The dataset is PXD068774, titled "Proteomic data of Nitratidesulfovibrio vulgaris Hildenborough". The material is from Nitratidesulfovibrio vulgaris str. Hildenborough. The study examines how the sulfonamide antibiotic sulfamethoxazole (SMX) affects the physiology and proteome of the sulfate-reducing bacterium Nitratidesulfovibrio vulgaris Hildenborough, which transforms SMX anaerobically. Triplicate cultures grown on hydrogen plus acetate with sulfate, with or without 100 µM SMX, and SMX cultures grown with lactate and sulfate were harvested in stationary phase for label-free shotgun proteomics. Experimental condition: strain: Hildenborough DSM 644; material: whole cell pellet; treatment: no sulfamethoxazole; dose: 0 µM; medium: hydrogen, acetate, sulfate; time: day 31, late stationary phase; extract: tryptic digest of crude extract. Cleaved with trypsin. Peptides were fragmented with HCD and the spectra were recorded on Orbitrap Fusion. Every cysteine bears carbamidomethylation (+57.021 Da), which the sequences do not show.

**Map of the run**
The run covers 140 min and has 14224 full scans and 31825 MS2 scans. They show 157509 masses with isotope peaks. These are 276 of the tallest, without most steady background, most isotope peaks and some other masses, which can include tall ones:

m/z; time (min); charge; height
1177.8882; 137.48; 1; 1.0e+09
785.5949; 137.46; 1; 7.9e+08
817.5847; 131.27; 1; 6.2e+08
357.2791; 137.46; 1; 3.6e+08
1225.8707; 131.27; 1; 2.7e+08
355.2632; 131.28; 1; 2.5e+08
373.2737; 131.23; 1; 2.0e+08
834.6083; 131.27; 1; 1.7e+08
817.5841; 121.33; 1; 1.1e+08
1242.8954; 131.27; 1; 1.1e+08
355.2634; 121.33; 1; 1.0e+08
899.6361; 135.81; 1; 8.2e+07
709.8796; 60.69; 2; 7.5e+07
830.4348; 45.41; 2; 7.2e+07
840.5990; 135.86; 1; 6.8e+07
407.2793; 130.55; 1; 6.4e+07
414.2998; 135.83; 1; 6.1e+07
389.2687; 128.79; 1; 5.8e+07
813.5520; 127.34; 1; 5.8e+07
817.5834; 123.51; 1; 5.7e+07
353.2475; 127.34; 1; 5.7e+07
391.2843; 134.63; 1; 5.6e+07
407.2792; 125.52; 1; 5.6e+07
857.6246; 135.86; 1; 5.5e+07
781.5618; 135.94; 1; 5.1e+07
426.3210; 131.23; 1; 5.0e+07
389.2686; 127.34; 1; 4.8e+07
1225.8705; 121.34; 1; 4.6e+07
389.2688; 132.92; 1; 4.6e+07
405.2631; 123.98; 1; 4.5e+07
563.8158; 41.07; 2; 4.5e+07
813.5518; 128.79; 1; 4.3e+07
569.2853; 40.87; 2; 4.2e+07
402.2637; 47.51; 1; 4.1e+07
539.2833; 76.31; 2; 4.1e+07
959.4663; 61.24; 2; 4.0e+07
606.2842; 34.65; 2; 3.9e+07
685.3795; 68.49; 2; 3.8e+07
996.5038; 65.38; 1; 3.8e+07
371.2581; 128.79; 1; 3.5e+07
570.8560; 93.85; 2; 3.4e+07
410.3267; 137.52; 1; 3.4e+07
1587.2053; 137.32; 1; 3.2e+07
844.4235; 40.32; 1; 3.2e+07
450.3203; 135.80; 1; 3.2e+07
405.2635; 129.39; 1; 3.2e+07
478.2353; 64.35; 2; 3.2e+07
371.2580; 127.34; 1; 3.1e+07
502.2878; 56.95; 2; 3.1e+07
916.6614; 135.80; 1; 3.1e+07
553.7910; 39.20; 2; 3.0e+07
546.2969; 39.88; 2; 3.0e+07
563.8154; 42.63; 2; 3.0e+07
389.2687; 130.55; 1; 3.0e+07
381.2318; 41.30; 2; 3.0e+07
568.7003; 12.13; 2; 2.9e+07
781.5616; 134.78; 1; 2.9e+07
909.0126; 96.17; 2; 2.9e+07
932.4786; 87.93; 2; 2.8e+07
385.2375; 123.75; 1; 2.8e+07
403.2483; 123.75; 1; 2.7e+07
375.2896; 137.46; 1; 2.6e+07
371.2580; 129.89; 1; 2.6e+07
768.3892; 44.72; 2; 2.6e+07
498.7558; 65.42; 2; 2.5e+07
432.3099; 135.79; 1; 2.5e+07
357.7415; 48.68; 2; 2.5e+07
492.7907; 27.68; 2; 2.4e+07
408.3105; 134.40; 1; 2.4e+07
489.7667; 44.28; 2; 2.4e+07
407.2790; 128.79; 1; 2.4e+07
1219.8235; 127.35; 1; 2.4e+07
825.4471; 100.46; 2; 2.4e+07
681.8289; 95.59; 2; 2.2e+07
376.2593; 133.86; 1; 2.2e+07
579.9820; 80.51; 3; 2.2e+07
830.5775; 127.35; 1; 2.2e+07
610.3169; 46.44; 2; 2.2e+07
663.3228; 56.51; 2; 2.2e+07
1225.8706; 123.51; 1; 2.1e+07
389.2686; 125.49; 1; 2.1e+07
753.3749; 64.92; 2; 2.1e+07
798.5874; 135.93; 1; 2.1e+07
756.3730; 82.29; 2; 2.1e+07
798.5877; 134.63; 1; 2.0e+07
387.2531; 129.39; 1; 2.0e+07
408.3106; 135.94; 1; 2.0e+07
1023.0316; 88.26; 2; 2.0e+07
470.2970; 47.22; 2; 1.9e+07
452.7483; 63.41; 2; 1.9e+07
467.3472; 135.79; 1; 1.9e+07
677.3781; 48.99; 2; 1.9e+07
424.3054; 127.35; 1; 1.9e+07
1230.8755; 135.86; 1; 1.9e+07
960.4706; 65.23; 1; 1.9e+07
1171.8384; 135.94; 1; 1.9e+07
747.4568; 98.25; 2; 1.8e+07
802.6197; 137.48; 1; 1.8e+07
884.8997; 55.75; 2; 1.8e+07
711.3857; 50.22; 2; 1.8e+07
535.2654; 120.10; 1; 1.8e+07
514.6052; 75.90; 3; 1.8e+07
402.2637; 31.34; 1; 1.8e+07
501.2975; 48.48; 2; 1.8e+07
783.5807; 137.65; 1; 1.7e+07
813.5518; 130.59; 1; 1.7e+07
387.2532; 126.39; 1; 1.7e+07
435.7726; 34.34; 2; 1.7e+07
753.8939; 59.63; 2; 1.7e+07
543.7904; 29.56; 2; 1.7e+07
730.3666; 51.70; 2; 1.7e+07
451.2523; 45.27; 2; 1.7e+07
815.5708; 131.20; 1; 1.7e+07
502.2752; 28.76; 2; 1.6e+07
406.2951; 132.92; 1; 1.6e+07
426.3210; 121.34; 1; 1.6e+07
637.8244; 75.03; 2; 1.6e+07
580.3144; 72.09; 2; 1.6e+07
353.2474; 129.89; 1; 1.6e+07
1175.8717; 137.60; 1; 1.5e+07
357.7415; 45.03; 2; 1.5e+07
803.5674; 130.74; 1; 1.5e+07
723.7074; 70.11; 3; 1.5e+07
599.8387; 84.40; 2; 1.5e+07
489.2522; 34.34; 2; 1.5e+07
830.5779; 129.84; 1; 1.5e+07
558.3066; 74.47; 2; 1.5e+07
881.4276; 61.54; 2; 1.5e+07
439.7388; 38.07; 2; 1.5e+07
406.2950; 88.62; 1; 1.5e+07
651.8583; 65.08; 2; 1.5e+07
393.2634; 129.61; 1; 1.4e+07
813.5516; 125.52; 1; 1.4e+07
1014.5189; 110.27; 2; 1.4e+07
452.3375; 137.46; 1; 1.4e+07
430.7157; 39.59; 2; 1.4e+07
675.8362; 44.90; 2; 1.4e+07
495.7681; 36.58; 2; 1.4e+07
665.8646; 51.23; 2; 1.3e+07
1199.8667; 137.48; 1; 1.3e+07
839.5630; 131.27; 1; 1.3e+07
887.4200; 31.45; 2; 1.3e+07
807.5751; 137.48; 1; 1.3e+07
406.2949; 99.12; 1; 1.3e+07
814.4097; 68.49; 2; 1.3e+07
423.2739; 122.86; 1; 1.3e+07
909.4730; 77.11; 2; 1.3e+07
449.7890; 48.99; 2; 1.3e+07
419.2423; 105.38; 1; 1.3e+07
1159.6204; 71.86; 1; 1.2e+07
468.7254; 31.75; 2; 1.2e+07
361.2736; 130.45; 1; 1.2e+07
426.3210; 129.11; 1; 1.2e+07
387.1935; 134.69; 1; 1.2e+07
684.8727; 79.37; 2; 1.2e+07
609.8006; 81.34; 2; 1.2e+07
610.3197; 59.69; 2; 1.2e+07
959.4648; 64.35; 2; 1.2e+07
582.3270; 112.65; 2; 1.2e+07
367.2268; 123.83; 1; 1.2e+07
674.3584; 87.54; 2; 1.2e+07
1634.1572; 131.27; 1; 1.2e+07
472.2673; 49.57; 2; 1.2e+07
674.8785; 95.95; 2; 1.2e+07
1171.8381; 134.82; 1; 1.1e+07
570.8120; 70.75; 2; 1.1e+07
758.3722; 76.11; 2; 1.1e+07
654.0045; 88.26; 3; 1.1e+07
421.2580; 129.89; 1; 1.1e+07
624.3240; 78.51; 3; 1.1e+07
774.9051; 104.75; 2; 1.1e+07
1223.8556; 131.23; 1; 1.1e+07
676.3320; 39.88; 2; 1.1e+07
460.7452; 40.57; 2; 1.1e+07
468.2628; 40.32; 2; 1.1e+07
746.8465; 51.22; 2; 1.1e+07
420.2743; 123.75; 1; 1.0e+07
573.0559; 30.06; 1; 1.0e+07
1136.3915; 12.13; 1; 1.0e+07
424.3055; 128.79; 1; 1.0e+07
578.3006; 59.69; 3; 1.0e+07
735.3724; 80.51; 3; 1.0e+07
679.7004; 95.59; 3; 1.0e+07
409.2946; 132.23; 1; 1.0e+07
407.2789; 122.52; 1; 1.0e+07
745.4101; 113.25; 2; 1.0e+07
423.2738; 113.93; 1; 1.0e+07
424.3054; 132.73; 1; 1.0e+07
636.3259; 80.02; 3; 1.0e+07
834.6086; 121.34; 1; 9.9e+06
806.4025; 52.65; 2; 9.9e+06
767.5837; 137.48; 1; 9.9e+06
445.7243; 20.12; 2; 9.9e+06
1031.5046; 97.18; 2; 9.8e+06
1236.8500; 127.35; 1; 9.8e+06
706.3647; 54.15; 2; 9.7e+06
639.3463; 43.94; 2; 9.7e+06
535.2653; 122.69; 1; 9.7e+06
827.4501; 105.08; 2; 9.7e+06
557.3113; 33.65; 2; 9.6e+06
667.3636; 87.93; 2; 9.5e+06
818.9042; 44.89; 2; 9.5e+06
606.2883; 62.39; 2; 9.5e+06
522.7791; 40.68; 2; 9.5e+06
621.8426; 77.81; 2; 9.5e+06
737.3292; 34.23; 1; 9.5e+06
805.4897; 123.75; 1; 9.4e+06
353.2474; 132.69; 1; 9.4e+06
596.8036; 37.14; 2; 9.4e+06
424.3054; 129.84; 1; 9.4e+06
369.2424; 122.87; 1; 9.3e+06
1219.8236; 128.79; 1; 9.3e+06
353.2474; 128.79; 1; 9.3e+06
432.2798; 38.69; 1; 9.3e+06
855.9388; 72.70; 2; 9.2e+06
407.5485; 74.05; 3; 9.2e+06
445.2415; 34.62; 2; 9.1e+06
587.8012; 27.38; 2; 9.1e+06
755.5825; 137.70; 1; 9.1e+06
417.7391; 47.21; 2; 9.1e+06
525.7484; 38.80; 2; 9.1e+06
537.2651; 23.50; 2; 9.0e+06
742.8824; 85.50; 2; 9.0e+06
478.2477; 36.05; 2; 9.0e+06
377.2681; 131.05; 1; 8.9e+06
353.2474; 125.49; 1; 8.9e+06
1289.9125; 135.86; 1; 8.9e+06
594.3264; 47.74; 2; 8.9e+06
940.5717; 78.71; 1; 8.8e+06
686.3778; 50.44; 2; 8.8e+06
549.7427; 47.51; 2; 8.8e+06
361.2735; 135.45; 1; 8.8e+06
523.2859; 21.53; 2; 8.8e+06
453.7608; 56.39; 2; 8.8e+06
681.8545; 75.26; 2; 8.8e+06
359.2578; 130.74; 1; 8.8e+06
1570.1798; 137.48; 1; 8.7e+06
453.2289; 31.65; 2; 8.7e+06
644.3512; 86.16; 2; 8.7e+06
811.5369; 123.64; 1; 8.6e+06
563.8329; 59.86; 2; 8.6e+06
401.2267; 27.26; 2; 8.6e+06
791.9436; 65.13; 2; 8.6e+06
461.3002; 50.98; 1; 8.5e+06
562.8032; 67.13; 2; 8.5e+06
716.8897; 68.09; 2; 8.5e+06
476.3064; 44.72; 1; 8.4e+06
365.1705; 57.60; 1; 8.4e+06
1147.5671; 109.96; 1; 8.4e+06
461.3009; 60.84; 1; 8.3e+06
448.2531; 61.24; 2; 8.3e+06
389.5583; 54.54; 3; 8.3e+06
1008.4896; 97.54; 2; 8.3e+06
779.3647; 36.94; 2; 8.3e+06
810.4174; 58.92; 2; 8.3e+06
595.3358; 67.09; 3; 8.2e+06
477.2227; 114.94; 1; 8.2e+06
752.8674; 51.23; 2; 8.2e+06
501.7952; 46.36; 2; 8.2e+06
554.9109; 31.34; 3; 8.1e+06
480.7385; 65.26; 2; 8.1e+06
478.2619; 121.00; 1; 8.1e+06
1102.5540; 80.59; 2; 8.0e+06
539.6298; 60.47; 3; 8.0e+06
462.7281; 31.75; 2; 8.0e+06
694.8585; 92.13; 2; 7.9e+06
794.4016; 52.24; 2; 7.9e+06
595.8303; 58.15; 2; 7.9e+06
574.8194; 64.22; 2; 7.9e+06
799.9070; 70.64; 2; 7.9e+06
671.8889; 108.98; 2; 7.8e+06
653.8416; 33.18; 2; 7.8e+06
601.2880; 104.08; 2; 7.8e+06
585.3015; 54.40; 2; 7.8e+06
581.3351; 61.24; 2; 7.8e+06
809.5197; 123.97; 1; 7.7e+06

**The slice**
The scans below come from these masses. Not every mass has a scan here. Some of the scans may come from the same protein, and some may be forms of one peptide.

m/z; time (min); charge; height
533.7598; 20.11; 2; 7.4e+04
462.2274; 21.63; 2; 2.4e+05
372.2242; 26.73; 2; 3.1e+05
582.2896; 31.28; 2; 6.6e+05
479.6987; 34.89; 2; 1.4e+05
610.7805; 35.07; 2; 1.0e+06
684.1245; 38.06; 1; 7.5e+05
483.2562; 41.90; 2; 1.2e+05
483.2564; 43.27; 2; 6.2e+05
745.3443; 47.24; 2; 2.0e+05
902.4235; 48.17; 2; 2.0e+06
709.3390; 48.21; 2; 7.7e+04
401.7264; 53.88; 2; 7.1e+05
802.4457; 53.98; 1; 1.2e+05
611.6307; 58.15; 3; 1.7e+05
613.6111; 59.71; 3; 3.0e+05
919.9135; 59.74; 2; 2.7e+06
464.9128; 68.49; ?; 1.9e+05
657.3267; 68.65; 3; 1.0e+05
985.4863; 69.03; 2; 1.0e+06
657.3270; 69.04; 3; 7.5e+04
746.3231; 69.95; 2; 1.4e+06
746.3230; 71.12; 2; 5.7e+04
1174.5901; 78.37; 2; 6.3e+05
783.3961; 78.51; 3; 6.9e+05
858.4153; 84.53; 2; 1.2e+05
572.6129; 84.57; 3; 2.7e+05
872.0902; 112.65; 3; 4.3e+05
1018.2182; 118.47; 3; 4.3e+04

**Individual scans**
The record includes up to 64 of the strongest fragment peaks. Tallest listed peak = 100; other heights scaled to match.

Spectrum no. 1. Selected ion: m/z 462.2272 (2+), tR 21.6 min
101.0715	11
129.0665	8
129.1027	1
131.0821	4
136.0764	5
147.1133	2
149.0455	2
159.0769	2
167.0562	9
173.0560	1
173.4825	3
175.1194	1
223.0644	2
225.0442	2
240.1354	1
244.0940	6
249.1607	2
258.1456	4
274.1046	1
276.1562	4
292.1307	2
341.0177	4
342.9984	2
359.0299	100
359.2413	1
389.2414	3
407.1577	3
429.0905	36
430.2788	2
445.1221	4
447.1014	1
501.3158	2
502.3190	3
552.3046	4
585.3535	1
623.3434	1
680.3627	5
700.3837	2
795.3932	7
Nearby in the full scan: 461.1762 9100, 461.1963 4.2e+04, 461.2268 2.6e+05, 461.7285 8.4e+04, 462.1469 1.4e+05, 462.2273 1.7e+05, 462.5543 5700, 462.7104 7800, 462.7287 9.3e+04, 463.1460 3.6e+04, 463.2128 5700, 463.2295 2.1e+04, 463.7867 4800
Peak labels:
147.1133 y(1)
276.1562 y(2)
389.2414 y(3)
552.3046 y(4)
623.3434 y(5)
680.3627 y(6)
795.3932 y(7)
129.0665 b(2)
244.0940 b(3)
129.1027 y(1)-18
258.1456 y(2)-18
101.0715 a(2)
292.1307 internal-GAY
407.1577 internal-DGAY
136.0764 Imm-Y
Ranking:
#1 GADGAYIEK, 99%
Protein: Hemolysin-type calcium-binding repeat protein (DVU_1012, Q72DB7)
Another precursor seems to contribute: SADM[+15.9949]AALAR (2+, m/z 461.23): b(2) 159.0769, y(1) 175.1194, b(3) 274.1046, y(3) 359.2413, y(4) 430.2788, y(5) 501.3158

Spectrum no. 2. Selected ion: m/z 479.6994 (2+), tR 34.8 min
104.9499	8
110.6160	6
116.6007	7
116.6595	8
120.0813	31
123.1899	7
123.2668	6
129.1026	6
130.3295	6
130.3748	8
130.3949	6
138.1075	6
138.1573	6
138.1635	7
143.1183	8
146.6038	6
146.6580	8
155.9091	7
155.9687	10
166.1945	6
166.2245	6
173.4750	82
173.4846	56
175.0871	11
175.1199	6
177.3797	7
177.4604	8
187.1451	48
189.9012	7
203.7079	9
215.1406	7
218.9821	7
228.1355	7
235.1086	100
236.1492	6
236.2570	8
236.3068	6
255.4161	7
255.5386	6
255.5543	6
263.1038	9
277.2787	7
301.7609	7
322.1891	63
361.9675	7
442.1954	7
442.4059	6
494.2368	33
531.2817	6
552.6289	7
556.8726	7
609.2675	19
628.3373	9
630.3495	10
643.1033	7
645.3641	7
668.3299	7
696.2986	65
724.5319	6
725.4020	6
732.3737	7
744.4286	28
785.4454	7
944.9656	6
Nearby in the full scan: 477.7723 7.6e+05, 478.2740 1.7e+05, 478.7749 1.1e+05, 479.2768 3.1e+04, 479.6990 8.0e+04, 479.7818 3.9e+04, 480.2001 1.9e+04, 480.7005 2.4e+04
Peak labels:
175.1199 y(1)
322.1891 y(2)
494.2368 y(4)
609.2675 y(5)
696.2986 y(6)
263.1038 b(2)
235.1086 a(2)
120.0813 Imm-F
Ranking:
#1 DFSDGDFR, 99%
Protein: Hemolysin-type calcium-binding repeat protein (DVU_1012, Q72DB7)

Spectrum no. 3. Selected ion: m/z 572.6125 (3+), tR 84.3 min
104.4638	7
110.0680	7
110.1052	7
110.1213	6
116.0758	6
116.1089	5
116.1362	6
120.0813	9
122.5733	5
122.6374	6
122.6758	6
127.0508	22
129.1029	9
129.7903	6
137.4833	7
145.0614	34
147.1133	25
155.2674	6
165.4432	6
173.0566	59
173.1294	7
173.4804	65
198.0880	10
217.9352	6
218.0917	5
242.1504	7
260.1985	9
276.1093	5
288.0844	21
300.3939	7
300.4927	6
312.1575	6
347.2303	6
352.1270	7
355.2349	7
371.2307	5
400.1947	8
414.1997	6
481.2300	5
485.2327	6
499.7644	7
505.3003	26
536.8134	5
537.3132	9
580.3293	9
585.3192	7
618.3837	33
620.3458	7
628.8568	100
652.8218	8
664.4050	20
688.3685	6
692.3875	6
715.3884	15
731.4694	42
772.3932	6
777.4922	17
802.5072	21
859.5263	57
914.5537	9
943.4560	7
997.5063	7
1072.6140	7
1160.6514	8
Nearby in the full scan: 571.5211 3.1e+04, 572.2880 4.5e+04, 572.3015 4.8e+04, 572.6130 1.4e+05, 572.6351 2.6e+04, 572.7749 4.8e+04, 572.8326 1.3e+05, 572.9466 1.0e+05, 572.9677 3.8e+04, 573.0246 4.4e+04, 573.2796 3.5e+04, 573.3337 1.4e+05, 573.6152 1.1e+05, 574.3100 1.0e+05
Peak labels:
147.1133 y(1)
260.1985 y(2)
664.4050 y(5)
777.4922 y(6)
914.5537 y(7)
1072.6140 y(9)
536.8134 y(9)(2+)
580.3293 y(10)(2+)
628.8568 y(11)(2+)
772.3932 y(14)(2+)
173.0566 b(2)
288.0844 b(3)
129.1029 y(1)-18
371.2307 y(3)-17
620.3458 y(11)-17(2+)
145.0614 a(2)
355.2349 internal-LQL
Ranking:
#1 DGDGDPSSAHLYLQLK, 99%
Protein: Hemolysin-type calcium-binding repeat protein (DVU_1012, Q72DB7)

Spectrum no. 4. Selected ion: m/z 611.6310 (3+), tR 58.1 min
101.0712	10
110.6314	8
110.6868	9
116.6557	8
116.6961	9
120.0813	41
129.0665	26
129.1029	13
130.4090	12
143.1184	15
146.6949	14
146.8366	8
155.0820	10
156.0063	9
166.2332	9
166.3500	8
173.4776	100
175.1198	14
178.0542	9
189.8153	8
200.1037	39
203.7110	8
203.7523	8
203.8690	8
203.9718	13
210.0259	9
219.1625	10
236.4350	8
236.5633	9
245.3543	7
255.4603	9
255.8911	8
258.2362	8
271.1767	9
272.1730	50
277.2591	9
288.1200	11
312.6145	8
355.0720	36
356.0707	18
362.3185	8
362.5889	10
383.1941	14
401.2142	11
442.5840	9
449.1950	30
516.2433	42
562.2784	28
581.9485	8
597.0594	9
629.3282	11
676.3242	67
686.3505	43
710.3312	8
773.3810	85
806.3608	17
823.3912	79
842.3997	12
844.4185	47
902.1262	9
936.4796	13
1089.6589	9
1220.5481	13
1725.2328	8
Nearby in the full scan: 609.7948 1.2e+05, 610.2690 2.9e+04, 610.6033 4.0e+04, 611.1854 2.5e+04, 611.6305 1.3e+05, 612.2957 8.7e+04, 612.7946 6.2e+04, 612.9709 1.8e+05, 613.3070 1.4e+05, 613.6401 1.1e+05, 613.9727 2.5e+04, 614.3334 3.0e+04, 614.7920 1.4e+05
Peak labels:
175.1198 y(1)
272.1730 y(2)
401.2142 y(3)
516.2433 y(4)
629.3282 y(5)
686.3505 y(6)
773.3810 y(7)
844.4185 y(8)
1220.5481 y(11)
129.0665 b(2)
200.1037 b(3)
842.3997 b(9)
101.0712 a(2)
120.0813 Imm-F
Ranking:
#1 GAAVDAKDNFASGIDEPR, 99%
Protein: Hemolysin-type calcium-binding repeat protein (DVU_1012, Q72DB7)

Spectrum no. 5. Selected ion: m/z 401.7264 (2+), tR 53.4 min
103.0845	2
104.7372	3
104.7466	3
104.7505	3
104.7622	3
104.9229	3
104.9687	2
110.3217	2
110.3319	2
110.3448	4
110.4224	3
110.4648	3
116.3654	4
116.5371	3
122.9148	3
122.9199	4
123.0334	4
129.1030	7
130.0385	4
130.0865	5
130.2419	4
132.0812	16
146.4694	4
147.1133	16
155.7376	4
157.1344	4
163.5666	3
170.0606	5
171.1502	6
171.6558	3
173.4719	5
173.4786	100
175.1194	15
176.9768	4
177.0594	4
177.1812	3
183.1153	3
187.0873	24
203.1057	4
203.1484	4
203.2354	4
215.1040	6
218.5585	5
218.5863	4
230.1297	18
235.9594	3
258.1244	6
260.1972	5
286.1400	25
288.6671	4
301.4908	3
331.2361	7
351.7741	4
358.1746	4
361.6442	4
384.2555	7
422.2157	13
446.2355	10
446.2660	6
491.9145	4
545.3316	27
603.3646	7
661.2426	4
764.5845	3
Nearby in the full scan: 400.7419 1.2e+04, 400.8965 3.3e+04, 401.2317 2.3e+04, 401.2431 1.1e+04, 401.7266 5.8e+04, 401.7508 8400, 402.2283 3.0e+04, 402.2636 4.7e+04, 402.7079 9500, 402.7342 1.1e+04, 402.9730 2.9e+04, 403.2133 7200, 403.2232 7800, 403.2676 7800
Peak labels:
147.1133 y(1)
260.1972 y(2)
331.2361 y(3)
446.2660 y(4)
545.3316 y(5)
258.1244 b(2)
129.1030 y(1)-18
130.0865 y(1)-17
230.1297 a(2)
Ranking:
#1 AWVDALK, 99%
Protein: Hemolysin-type calcium-binding repeat protein (DVU_1012, Q72DB7)

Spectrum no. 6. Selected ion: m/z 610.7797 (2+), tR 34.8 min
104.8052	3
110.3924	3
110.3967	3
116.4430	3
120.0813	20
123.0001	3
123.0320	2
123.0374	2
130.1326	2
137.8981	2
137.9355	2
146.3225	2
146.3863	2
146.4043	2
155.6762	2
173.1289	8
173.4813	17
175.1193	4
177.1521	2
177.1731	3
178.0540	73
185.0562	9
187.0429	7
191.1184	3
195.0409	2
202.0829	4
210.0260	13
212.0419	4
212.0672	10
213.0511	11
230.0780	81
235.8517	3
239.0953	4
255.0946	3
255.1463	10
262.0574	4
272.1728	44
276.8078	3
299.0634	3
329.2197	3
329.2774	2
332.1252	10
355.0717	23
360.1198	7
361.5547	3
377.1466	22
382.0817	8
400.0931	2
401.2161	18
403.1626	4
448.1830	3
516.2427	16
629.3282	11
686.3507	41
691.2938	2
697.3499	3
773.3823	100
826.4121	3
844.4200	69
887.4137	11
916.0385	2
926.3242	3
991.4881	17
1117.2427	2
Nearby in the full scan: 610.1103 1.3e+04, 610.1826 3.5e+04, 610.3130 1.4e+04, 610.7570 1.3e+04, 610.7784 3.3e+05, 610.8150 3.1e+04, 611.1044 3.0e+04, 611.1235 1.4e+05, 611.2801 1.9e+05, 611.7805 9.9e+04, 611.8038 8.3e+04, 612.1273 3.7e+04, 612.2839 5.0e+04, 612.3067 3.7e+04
Compared with scan 4, the neutral mass is about 612.33 Da lighter. Shared peaks include scan 4's y(1), y(2), y(3), y(4), y(5), y(6), y(7) and y(8). Shifted by that mass: scan 4's b(9) to 230.0780 (b(2) here).
Peak labels:
175.1193 y(1)
272.1728 y(2)
401.2161 y(3)
516.2427 y(4)
629.3282 y(5)
686.3507 y(6)
773.3823 y(7)
844.4200 y(8)
991.4881 y(9)
230.0780 b(2)
377.1466 b(3)
448.1830 b(4)
255.1463 y(2)-17
826.4121 y(8)-18
212.0672 b(2)-18
213.0511 b(2)-17
360.1198 b(3)-17
202.0829 a(2)
120.0813 Imm-F
Ranking:
#1 DNFASGIDEPR, 99%
Protein: Hemolysin-type calcium-binding repeat protein (DVU_1012, Q72DB7)

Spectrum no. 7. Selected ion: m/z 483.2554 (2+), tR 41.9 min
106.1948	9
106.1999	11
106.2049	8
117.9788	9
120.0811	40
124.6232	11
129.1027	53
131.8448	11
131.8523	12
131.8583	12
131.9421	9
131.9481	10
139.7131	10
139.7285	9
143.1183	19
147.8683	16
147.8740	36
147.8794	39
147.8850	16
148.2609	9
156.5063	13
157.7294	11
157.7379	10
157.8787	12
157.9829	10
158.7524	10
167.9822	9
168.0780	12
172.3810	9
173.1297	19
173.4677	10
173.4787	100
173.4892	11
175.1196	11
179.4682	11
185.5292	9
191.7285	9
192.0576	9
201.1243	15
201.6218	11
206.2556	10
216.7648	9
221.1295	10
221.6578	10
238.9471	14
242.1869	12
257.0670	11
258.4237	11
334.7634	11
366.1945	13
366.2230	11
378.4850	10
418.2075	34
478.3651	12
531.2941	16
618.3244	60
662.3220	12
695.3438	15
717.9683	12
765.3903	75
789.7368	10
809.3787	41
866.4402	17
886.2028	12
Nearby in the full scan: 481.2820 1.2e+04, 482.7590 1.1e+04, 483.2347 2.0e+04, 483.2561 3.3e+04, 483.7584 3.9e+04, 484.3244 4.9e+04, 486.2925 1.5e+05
Peak labels:
175.1196 y(1)
418.2075 y(4)
531.2941 y(5)
618.3244 y(6)
765.3903 y(7)
866.4402 y(8)
201.1243 b(2)
173.1297 a(2)
120.0811 Imm-F
Ranking:
#1 VTFSLGADR, 99%
Protein: Hemolysin-type calcium-binding repeat protein (DVU_1012, Q72DB7)

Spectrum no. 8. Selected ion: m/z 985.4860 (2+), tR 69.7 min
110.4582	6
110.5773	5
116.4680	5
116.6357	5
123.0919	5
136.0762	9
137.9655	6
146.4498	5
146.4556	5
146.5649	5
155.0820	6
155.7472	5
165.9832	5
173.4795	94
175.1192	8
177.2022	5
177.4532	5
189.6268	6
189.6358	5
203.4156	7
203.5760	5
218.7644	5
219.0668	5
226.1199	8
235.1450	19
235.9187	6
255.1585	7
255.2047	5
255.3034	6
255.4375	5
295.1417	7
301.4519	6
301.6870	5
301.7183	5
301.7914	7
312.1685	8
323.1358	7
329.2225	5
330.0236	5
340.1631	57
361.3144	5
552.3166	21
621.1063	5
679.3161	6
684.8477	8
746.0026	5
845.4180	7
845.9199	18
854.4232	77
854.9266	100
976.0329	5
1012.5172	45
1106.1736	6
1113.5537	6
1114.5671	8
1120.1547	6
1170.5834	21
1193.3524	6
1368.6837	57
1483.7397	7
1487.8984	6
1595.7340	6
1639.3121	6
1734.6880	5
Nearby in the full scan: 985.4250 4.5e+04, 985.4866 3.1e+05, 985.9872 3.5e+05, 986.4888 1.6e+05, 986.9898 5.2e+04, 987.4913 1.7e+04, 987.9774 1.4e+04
Peak labels:
175.1192 y(1)
552.3166 y(4)
1012.5172 y(8)
1113.5537 y(9)
1170.5834 y(10)
1368.6837 y(12)
684.8477 y(12)(2+)
854.4232 y(16)(2+)
845.4180 y(16)-18(2+)
235.1450 a(2)
226.1199 internal-PGA
340.1631 internal-PGAN
136.0762 Imm-Y
854.9266 y(16)(2+) 13C
Ranking:
#1 YVPGANPTGTPTFDYTIR, 90%
Protein: Hemolysin-type calcium-binding repeat protein (DVU_1012, Q72DB7)

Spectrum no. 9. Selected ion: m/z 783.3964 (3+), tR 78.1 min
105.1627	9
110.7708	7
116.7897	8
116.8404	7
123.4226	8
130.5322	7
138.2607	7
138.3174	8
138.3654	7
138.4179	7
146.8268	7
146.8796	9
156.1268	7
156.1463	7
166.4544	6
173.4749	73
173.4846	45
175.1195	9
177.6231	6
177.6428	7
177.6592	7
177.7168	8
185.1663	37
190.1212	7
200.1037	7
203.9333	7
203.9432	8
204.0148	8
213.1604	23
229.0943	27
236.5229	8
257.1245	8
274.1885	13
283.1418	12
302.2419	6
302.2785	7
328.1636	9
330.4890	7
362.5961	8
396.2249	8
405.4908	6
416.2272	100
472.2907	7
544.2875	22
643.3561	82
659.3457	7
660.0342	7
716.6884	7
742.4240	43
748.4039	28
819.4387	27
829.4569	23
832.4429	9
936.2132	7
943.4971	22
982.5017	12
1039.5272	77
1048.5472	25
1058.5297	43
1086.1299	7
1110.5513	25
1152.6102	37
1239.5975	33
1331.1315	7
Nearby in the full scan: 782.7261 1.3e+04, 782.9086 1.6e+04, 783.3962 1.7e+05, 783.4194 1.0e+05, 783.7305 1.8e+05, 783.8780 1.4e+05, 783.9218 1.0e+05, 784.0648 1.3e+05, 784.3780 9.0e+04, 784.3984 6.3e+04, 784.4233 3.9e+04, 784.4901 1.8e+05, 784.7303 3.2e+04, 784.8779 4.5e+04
Peak labels:
175.1195 y(1)
416.2272 y(4)
544.2875 y(5)
643.3561 y(6)
742.4240 y(7)
829.4569 y(8)
943.4971 y(9)
1058.5297 y(10)
213.1604 b(2)
200.1037 y(4)-17(2+)
659.3457 b(6)-18
185.1663 a(2)
283.1418 internal-QPG
Ranking:
#1 LVFTTDLGGDGTIDNSVVQPGSR, 90%
Protein: Hemolysin-type calcium-binding repeat protein (DVU_1012, Q72DB7)
Another precursor seems to contribute: NNVEFMVADEASLK (2+, m/z 783.88): b(2) 229.0943, b(3) 328.1636, y(8) 832.4429, y(10) 1110.5513, y(11) 1239.5975

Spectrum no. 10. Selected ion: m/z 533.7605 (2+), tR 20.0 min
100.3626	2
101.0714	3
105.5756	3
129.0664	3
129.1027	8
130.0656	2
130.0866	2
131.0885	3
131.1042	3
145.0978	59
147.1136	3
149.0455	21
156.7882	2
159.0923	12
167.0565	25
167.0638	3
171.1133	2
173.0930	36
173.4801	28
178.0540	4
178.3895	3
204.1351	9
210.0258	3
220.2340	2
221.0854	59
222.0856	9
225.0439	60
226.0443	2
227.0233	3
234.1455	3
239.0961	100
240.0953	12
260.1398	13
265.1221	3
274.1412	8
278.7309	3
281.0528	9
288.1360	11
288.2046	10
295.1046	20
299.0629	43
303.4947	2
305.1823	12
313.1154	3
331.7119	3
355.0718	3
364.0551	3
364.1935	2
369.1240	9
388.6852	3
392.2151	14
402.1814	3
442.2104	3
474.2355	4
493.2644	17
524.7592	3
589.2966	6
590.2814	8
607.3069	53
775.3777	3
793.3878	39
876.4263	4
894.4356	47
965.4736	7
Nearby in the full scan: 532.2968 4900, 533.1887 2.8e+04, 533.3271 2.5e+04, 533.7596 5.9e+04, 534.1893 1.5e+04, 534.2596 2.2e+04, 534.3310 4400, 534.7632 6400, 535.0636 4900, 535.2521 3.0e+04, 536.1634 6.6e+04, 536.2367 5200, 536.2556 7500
Peak labels:
147.1136 y(1)
204.1351 y(2)
305.1823 y(3)
392.2151 y(4)
493.2644 y(5)
607.3069 y(6)
793.3878 y(7)
894.4356 y(8)
965.4736 y(9)
173.0930 b(2)
274.1412 b(3)
129.1027 y(1)-18
130.0866 y(1)-17
589.2966 y(6)-18
590.2814 y(6)-17
775.3777 y(7)-18
388.6852 y(7)-17(2+)
876.4263 y(8)-18
474.2355 y(9)-18(2+)
442.2104 b(4)-18
145.0978 a(2)
524.7592 prec-18(2+)
260.1398 internal-TW-28
288.1360 internal-TW
402.1814 internal-TWN
159.0923 Imm-W
Ranking:
#1 TATWNTSTGK, 99%
Protein: Hemolysin-type calcium-binding repeat protein (DVU_1012, Q72DB7)

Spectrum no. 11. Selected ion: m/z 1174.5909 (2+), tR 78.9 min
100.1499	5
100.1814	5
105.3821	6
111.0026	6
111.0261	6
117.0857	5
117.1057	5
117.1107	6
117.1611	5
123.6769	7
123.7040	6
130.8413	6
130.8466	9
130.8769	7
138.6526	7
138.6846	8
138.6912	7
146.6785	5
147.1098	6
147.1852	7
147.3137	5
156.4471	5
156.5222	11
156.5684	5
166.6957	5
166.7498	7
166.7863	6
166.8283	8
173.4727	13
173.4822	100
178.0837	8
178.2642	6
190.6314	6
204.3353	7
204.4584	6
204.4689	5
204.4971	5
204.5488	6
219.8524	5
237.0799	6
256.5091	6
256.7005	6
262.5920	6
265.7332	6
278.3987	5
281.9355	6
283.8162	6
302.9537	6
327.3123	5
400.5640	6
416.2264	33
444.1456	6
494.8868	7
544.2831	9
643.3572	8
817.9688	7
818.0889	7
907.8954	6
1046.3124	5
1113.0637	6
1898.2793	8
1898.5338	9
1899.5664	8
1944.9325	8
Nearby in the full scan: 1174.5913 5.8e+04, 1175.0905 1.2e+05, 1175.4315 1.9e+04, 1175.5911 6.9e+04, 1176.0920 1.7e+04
The same neutral mass as scan 9, at another charge. Recurring here: scan 9's y(4), y(5) and y(6).
Peak labels:
416.2264 y(4)
544.2831 y(5)
643.3572 y(6)
Ranking:
#1 LVFTTDLGGDGTIDNSVVQPGSR, 60%
Protein: Hemolysin-type calcium-binding repeat protein (DVU_1012, Q72DB7), if the peptide is right

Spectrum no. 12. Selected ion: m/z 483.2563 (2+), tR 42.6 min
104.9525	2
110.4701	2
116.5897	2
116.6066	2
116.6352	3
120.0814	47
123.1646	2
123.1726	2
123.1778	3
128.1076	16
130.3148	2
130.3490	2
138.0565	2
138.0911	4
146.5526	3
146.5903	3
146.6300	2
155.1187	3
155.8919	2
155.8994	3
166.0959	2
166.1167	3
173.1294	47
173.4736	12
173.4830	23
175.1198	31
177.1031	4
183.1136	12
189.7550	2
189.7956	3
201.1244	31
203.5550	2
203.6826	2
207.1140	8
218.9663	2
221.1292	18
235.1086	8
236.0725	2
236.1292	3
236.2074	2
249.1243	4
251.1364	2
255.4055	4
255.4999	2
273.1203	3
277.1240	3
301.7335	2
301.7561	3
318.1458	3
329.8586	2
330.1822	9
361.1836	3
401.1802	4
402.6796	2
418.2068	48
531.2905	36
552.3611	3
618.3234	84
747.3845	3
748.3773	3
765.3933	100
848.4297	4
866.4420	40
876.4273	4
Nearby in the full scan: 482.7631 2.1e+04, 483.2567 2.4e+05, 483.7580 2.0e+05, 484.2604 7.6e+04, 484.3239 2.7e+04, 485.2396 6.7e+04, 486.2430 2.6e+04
The same precursor as scan 7. The peaks in common include that scan's b(2), y(1), y(4), y(5), y(6), y(7) and y(8).
Peak labels:
175.1198 y(1)
361.1836 y(3)
418.2068 y(4)
531.2905 y(5)
618.3234 y(6)
765.3933 y(7)
866.4420 y(8)
201.1244 b(2)
273.1203 y(2)-17
401.1802 y(4)-17
747.3845 y(7)-18
848.4297 y(8)-18
183.1136 b(2)-18
330.1822 b(3)-18
173.1294 a(2)
207.1140 internal-FS-28
221.1292 internal-TF-28
235.1086 internal-FS
249.1243 internal-TF
120.0814 Imm-F
Ranking:
#1 VTFSLGADR, 99%
Protein: Hemolysin-type calcium-binding repeat protein (DVU_1012, Q72DB7)

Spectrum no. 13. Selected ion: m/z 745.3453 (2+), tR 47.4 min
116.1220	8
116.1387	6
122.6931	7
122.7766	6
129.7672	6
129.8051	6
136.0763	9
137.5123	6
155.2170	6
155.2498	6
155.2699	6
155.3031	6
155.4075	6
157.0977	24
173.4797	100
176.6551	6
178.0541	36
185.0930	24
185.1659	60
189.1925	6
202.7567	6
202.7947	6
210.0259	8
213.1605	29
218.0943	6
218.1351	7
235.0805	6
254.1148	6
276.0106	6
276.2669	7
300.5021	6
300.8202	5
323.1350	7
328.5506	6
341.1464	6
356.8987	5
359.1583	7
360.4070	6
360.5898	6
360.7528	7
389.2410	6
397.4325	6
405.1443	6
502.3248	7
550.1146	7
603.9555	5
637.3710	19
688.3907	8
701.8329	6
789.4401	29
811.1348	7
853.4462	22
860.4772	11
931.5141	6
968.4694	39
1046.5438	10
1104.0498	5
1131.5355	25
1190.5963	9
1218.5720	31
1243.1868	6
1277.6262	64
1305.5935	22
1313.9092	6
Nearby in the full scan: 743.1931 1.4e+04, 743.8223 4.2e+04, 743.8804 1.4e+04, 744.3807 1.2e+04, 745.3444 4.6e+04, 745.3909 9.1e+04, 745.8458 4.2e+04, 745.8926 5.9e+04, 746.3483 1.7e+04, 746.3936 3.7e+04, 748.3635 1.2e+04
Peak labels:
637.3710 y(5)
853.4462 y(7)
968.4694 y(8)
1131.5355 y(9)
1218.5720 y(10)
1305.5935 y(11)
701.8329 y(12)(2+)
185.0930 b(2)
359.1583 b(4)
254.1148 b(3)-18
341.1464 b(4)-18
157.0977 a(2)
136.0763 Imm-Y
Ranking:
#1 SPSSYDTDTFTIR, 99%
Protein: Hemolysin-type calcium-binding repeat protein (DVU_1012, Q72DB7)

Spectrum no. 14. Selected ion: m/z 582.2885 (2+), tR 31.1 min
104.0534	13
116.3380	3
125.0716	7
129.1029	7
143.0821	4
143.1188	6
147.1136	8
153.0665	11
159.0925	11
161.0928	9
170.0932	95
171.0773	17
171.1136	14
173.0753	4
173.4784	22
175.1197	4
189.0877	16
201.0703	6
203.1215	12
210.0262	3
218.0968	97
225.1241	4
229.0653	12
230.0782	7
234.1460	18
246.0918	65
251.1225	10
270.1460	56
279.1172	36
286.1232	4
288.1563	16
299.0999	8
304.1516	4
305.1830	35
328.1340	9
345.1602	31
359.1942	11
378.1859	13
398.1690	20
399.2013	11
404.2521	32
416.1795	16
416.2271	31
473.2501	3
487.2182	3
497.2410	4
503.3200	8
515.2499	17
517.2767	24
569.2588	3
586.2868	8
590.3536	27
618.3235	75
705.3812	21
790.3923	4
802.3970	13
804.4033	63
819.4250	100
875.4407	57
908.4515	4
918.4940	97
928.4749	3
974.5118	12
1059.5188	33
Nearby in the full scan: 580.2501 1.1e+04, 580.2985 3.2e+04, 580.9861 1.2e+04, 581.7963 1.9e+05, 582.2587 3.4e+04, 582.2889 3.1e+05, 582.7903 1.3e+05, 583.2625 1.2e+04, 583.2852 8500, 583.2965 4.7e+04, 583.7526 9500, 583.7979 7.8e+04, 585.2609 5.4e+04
Peak labels:
147.1136 y(1)
234.1460 y(2)
305.1830 y(3)
404.2521 y(4)
503.3200 y(5)
590.3536 y(6)
705.3812 y(7)
819.4250 y(8)
918.4940 y(9)
246.0918 b(2)
345.1602 b(3)
129.1029 y(1)-18
288.1563 y(3)-17
802.3970 y(8)-17
229.0653 b(2)-17
328.1340 b(3)-17
218.0968 a(2)
143.1188 internal-VA-28
171.1136 internal-VA
230.0782 internal-ND
416.1795 internal-VNDS
104.0534 Imm-M
Ranking:
#1 NMVNDSVVASK, 99%
Protein: Hemolysin-type calcium-binding repeat protein (DVU_1012, Q72DB7)

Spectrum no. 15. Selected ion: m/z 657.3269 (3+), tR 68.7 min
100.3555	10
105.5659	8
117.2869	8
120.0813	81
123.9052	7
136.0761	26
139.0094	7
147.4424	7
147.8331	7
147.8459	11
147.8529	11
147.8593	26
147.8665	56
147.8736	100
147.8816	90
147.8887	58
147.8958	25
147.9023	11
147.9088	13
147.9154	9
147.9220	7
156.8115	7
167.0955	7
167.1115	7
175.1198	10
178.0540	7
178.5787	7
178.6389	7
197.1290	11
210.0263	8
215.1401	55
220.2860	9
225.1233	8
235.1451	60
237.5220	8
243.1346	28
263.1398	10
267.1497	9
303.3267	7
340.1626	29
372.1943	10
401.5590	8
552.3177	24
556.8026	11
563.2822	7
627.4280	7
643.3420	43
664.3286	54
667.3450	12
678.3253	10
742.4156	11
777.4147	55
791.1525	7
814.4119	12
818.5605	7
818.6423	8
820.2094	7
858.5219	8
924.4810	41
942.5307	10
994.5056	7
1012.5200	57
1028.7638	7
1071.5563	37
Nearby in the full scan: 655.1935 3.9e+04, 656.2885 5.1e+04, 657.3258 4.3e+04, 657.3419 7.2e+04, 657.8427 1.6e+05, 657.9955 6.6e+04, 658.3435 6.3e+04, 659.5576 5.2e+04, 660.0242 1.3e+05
Same neutral mass as scan 8, in a different charge state. The peaks in common include that scan's y(1), y(4) and y(8).
Peak labels:
175.1198 y(1)
552.3177 y(4)
667.3450 y(5)
814.4119 y(6)
1012.5200 y(8)
263.1398 b(2)
994.5056 y(8)-18
235.1451 a(2)
340.1626 internal-PGAN
120.0813 Imm-F
136.0761 Imm-Y
Ranking:
#1 YVPGANPTGTPTFDYTIR, 90%
Protein: Hemolysin-type calcium-binding repeat protein (DVU_1012, Q72DB7)

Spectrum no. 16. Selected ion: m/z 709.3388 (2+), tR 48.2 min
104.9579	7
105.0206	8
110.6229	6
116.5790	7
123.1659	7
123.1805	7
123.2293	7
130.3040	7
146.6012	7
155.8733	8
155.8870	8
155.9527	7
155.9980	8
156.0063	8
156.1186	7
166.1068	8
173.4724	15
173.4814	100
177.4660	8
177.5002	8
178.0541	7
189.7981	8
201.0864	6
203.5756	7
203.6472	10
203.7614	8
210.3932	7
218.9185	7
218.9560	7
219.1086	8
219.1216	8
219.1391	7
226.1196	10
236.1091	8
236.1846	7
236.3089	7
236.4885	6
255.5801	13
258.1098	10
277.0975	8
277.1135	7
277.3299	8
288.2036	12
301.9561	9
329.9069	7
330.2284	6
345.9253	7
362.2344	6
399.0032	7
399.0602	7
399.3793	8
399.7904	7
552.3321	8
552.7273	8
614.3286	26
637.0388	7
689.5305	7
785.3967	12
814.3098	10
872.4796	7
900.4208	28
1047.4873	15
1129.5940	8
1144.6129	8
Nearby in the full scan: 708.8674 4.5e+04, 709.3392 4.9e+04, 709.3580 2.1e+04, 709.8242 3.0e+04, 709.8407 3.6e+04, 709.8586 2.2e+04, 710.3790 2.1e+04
Peak labels:
288.2036 y(2)
614.3286 y(5)
785.3967 y(7)
900.4208 y(8)
1047.4873 y(9)
258.1098 b(2)
Ranking:
#1 EQLFDGNPNDIR, 99%
Protein: Hemolysin-type calcium-binding repeat protein (DVU_1012, Q72DB7)

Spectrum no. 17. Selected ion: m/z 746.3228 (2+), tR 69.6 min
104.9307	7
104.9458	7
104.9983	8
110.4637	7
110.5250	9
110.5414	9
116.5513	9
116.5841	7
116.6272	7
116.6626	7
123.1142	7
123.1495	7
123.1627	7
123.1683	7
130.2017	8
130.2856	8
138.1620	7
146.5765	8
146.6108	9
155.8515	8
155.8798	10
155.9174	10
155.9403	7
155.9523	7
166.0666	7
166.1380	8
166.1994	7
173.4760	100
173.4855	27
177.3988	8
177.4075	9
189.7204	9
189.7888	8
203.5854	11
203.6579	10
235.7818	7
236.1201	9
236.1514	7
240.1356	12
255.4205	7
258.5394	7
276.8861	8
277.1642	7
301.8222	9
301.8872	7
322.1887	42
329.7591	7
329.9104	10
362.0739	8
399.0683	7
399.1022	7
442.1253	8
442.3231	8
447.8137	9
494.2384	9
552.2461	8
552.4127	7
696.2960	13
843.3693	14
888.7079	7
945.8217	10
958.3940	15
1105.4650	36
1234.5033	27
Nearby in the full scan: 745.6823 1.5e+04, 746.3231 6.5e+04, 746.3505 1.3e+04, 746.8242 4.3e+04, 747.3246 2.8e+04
Compared with scan 2, this peptide measures about 533.25 Da heavier. Shared peaks include that scan's y(2), y(4) and y(6).
Peak labels:
322.1887 y(2)
494.2384 y(4)
696.2960 y(6)
843.3693 y(7)
958.3940 y(8)
1105.4650 y(9)
1234.5033 y(10)
240.1356 b(3)-18
Ranking:
#1 GTVEFDFSDGDFR, 99%
Protein: Hemolysin-type calcium-binding repeat protein (DVU_1012, Q72DB7)

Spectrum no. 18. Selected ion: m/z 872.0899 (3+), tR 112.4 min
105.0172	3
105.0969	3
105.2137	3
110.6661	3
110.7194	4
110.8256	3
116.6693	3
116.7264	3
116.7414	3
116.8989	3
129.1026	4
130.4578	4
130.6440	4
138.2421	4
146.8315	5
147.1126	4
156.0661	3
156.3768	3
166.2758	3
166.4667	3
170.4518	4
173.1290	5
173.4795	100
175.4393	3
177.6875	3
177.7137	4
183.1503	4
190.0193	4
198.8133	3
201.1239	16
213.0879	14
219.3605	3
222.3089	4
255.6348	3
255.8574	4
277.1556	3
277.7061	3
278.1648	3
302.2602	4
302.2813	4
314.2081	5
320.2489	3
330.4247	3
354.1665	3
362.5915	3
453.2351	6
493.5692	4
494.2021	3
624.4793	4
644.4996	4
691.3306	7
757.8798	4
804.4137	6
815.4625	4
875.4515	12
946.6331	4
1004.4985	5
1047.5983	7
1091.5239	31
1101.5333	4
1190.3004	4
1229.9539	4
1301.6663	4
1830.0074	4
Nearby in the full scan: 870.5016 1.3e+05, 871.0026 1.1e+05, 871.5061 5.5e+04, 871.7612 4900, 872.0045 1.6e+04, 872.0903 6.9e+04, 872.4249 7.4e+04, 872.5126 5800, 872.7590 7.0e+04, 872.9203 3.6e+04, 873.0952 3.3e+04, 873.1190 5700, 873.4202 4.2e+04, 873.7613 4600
Peak labels:
147.1126 y(1)
691.3306 y(6)
804.4137 y(7)
875.4515 y(8)
1004.4985 y(9)
1091.5239 y(10)
1301.6663 y(12)
201.1239 b(2)
314.2081 b(3)
1101.5333 b(10)
129.1026 y(1)-18
173.1290 a(2)
Ranking:
#1 TVLYFFSDGAPDPISEALNATEEK, 90%
Protein: Hemolysin-type calcium-binding repeat protein (DVU_1012, Q72DB7)

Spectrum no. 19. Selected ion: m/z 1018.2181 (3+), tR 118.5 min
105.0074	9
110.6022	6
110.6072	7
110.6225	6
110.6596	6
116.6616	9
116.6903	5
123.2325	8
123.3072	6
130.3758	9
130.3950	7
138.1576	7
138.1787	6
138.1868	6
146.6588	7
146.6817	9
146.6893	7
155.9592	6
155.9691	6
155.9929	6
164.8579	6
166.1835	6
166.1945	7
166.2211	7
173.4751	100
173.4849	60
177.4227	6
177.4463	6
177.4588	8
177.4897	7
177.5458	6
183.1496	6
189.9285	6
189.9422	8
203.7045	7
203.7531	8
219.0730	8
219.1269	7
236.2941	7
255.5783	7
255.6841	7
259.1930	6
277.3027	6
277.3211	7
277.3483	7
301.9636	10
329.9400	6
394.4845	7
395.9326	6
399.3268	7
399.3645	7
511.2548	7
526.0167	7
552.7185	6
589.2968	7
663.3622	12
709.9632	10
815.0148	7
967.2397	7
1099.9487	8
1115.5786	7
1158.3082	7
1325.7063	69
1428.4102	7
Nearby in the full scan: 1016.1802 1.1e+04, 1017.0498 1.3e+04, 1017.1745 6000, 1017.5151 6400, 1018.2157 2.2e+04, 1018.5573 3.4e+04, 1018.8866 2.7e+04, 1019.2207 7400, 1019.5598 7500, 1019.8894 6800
Peak labels:
589.2968 y(5)
1115.5786 y(10)
1325.7063 y(12)
663.3622 y(12)(2+)
Ranking:
#1 VLTDLSQLESTLLNTVPIEGNLLNNDVK, 50%
Protein: Hemolysin-type calcium-binding repeat protein (DVU_1012, Q72DB7), if the peptide is right

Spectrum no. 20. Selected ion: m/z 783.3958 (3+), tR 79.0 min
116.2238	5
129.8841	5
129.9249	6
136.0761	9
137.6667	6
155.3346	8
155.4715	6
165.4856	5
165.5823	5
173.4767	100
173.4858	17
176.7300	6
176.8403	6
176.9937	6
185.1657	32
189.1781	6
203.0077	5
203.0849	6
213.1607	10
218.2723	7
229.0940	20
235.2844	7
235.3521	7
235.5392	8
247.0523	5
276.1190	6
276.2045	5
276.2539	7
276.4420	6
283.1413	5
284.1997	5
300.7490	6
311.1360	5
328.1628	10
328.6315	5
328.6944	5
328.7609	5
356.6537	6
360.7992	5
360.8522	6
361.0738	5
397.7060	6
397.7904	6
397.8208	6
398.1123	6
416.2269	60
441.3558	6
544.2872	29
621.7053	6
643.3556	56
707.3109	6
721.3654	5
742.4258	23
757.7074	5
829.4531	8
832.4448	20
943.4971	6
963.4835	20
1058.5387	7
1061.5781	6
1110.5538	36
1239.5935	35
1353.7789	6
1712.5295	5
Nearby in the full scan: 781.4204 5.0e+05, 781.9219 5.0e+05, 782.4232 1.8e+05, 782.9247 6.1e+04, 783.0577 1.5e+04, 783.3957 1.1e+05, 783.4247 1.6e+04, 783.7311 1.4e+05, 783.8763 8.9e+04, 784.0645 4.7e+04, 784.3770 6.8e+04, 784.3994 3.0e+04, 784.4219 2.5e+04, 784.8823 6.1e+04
The same precursor as scan 9. Shared peaks include that scan's b(2), y(4), y(5), y(6), y(7), y(8), y(9) and y(10).
Peak labels:
416.2269 y(4)
544.2872 y(5)
643.3556 y(6)
742.4258 y(7)
829.4531 y(8)
943.4971 y(9)
1058.5387 y(10)
213.1607 b(2)
185.1657 a(2)
283.1413 internal-QPG
Ranking:
#1 LVFTTDLGGDGTIDNSVVQPGSR, 90%
Protein: Hemolysin-type calcium-binding repeat protein (DVU_1012, Q72DB7)
Another precursor seems to contribute: NNVEFMVADEASLK (2+, m/z 783.88): b(2) 229.0940, b(3) 328.1628, y(8) 832.4448, y(9) 963.4835, y(10) 1110.5538, y(11) 1239.5935

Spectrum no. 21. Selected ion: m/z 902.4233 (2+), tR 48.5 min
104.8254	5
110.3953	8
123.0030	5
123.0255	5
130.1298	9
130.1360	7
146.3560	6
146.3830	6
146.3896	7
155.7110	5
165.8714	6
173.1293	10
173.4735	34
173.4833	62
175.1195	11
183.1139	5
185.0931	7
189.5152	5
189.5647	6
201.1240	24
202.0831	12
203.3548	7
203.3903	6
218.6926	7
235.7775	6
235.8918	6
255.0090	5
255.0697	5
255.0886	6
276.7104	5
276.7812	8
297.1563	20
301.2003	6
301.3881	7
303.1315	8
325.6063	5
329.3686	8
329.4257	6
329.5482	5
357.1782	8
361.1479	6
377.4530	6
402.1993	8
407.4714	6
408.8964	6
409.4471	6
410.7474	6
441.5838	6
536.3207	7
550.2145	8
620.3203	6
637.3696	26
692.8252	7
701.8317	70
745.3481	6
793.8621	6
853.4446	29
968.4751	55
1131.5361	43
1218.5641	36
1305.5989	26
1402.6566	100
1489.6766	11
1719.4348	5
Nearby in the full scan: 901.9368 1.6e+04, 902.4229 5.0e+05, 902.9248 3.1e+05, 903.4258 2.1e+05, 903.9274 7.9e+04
Relative to scan 13, this peptide measures about 314.16 Da heavier. Recurring here: scan 13's y(5), y(7), y(8), y(9), y(10), y(11) and y(12)(2+).
Peak labels:
175.1195 y(1)
536.3207 y(4)
637.3696 y(5)
853.4446 y(7)
968.4751 y(8)
1131.5361 y(9)
1218.5641 y(10)
1305.5989 y(11)
1402.6566 y(12)
701.8317 y(12)(2+)
1489.6766 y(13)
745.3481 y(13)(2+)
201.1240 b(2)
402.1993 b(4)
692.8252 y(12)-18(2+)
793.8621 y(14)-17(2+)
183.1139 b(2)-18
297.1563 b(3)-18
173.1293 a(2)
185.0931 internal-SP
202.0831 internal-NS
303.1315 internal-TNS
550.2145 internal-PSSYD
Ranking:
#1 VTNSPSSYDTDTFTIR, 99%
Protein: Hemolysin-type calcium-binding repeat protein (DVU_1012, Q72DB7)

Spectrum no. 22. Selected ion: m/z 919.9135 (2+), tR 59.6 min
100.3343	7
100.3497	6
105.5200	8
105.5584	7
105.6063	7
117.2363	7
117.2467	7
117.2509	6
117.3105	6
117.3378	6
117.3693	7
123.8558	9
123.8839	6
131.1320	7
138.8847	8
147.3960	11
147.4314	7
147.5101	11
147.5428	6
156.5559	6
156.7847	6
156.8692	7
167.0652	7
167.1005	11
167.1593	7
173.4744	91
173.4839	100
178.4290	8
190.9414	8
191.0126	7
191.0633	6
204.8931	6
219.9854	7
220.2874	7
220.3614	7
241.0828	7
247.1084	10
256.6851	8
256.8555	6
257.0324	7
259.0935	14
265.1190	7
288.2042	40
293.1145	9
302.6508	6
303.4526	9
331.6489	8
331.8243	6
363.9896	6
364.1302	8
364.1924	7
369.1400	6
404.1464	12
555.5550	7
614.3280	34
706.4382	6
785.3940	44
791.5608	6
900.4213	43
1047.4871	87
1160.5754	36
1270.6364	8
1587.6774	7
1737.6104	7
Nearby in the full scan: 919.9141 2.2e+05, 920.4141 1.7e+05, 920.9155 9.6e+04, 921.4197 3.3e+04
Against scan 16, the neutral mass is about 421.15 Da heavier. The peaks in common include that scan's y(2), y(5), y(7), y(8) and y(9).
Peak labels:
288.2042 y(2)
614.3280 y(5)
785.3940 y(7)
900.4213 y(8)
1047.4871 y(9)
1160.5754 y(10)
293.1145 b(2)
404.1464 b(3)-18
265.1190 a(2)
Ranking:
#1 EYEEQLFDGNPNDIR, 99%
Protein: Hemolysin-type calcium-binding repeat protein (DVU_1012, Q72DB7)

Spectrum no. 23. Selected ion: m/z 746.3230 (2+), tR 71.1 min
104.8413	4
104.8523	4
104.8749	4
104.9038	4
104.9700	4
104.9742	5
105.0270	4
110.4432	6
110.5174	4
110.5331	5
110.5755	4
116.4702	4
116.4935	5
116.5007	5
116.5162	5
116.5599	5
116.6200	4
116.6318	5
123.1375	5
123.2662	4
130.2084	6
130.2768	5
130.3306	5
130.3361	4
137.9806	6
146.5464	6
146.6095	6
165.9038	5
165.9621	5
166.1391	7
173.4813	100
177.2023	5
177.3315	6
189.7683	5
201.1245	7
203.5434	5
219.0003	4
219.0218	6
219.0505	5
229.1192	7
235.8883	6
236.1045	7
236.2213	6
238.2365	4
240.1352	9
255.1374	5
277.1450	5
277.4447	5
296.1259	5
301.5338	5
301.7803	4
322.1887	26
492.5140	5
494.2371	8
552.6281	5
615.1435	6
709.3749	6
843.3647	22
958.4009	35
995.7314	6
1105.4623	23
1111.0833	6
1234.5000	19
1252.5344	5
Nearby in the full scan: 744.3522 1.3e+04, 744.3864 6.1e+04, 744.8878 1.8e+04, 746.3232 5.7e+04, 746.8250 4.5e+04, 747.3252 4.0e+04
Same precursor as scan 17, but 2 min later. The peaks in common include scan 17's y(2), y(4), y(7), y(8), y(9) and y(10).
Peak labels:
322.1887 y(2)
494.2371 y(4)
843.3647 y(7)
958.4009 y(8)
1105.4623 y(9)
1234.5000 y(10)
240.1352 b(3)-18
Ranking:
#1 GTVEFDFSDGDFR, 99%
Protein: Hemolysin-type calcium-binding repeat protein (DVU_1012, Q72DB7)

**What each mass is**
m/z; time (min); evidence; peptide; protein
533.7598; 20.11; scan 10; TATWNTSTGK; Hemolysin-type calcium-binding repeat protein (Q72DB7)
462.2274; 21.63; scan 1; GADGAYIEK; Hemolysin-type calcium-binding repeat protein (Q72DB7)
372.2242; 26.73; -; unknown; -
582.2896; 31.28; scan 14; NMVNDSVVASK; Hemolysin-type calcium-binding repeat protein (Q72DB7)
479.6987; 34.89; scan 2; DFSDGDFR; Hemolysin-type calcium-binding repeat protein (Q72DB7)
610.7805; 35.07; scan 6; DNFASGIDEPR; Hemolysin-type calcium-binding repeat protein (Q72DB7)
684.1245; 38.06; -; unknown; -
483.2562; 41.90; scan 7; VTFSLGADR; Hemolysin-type calcium-binding repeat protein (Q72DB7)
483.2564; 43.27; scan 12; VTFSLGADR; Hemolysin-type calcium-binding repeat protein (Q72DB7)
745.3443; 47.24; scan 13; SPSSYDTDTFTIR; Hemolysin-type calcium-binding repeat protein (Q72DB7)
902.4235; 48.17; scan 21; VTNSPSSYDTDTFTIR; Hemolysin-type calcium-binding repeat protein (Q72DB7)
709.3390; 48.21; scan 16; EQLFDGNPNDIR; Hemolysin-type calcium-binding repeat protein (Q72DB7)
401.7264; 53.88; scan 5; AWVDALK; Hemolysin-type calcium-binding repeat protein (Q72DB7)
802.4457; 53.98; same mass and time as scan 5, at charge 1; AWVDALK; Hemolysin-type calcium-binding repeat protein (Q72DB7)
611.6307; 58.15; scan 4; GAAVDAKDNFASGIDEPR; Hemolysin-type calcium-binding repeat protein (Q72DB7)
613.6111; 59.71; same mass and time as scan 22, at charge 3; EYEEQLFDGNPNDIR; Hemolysin-type calcium-binding repeat protein (Q72DB7)
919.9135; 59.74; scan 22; EYEEQLFDGNPNDIR; Hemolysin-type calcium-binding repeat protein (Q72DB7)
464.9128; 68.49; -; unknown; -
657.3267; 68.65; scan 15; YVPGANPTGTPTFDYTIR; Hemolysin-type calcium-binding repeat protein (Q72DB7)
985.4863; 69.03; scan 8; YVPGANPTGTPTFDYTIR; Hemolysin-type calcium-binding repeat protein (Q72DB7)
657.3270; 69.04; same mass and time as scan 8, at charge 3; YVPGANPTGTPTFDYTIR; Hemolysin-type calcium-binding repeat protein (Q72DB7)
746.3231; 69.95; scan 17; GTVEFDFSDGDFR; Hemolysin-type calcium-binding repeat protein (Q72DB7)
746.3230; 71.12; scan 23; GTVEFDFSDGDFR; Hemolysin-type calcium-binding repeat protein (Q72DB7)
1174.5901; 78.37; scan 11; LVFTTDLGGDGTIDNSVVQPGSR (uncertain); Hemolysin-type calcium-binding repeat protein (Q72DB7), if the peptide is right
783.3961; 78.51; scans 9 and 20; LVFTTDLGGDGTIDNSVVQPGSR; Hemolysin-type calcium-binding repeat protein (Q72DB7)
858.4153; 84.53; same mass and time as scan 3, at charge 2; DGDGDPSSAHLYLQLK; Hemolysin-type calcium-binding repeat protein (Q72DB7)
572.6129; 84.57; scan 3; DGDGDPSSAHLYLQLK; Hemolysin-type calcium-binding repeat protein (Q72DB7)
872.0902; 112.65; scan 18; TVLYFFSDGAPDPISEALNATEEK; Hemolysin-type calcium-binding repeat protein (Q72DB7)
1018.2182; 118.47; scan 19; VLTDLSQLESTLLNTVPIEGNLLNNDVK (uncertain); Hemolysin-type calcium-binding repeat protein (Q72DB7), if the peptide is right

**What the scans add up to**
- Scans 1, 2, 3, 4, 5, 6, 7, 8, 9, 10, 12, 13, 14, 15, 16, 17, 18, 20, 21, 22 and 23: 17 peptides of Hemolysin-type calcium-binding repeat protein (DVU_1012, Q72DB7). These scans cover residues 2352-2382, 2454-2462, 2474-2580, 2614-2624, 2646-2661 and 2671-2685 of its 3038 residues. Scans 11 and 19 may belong here too.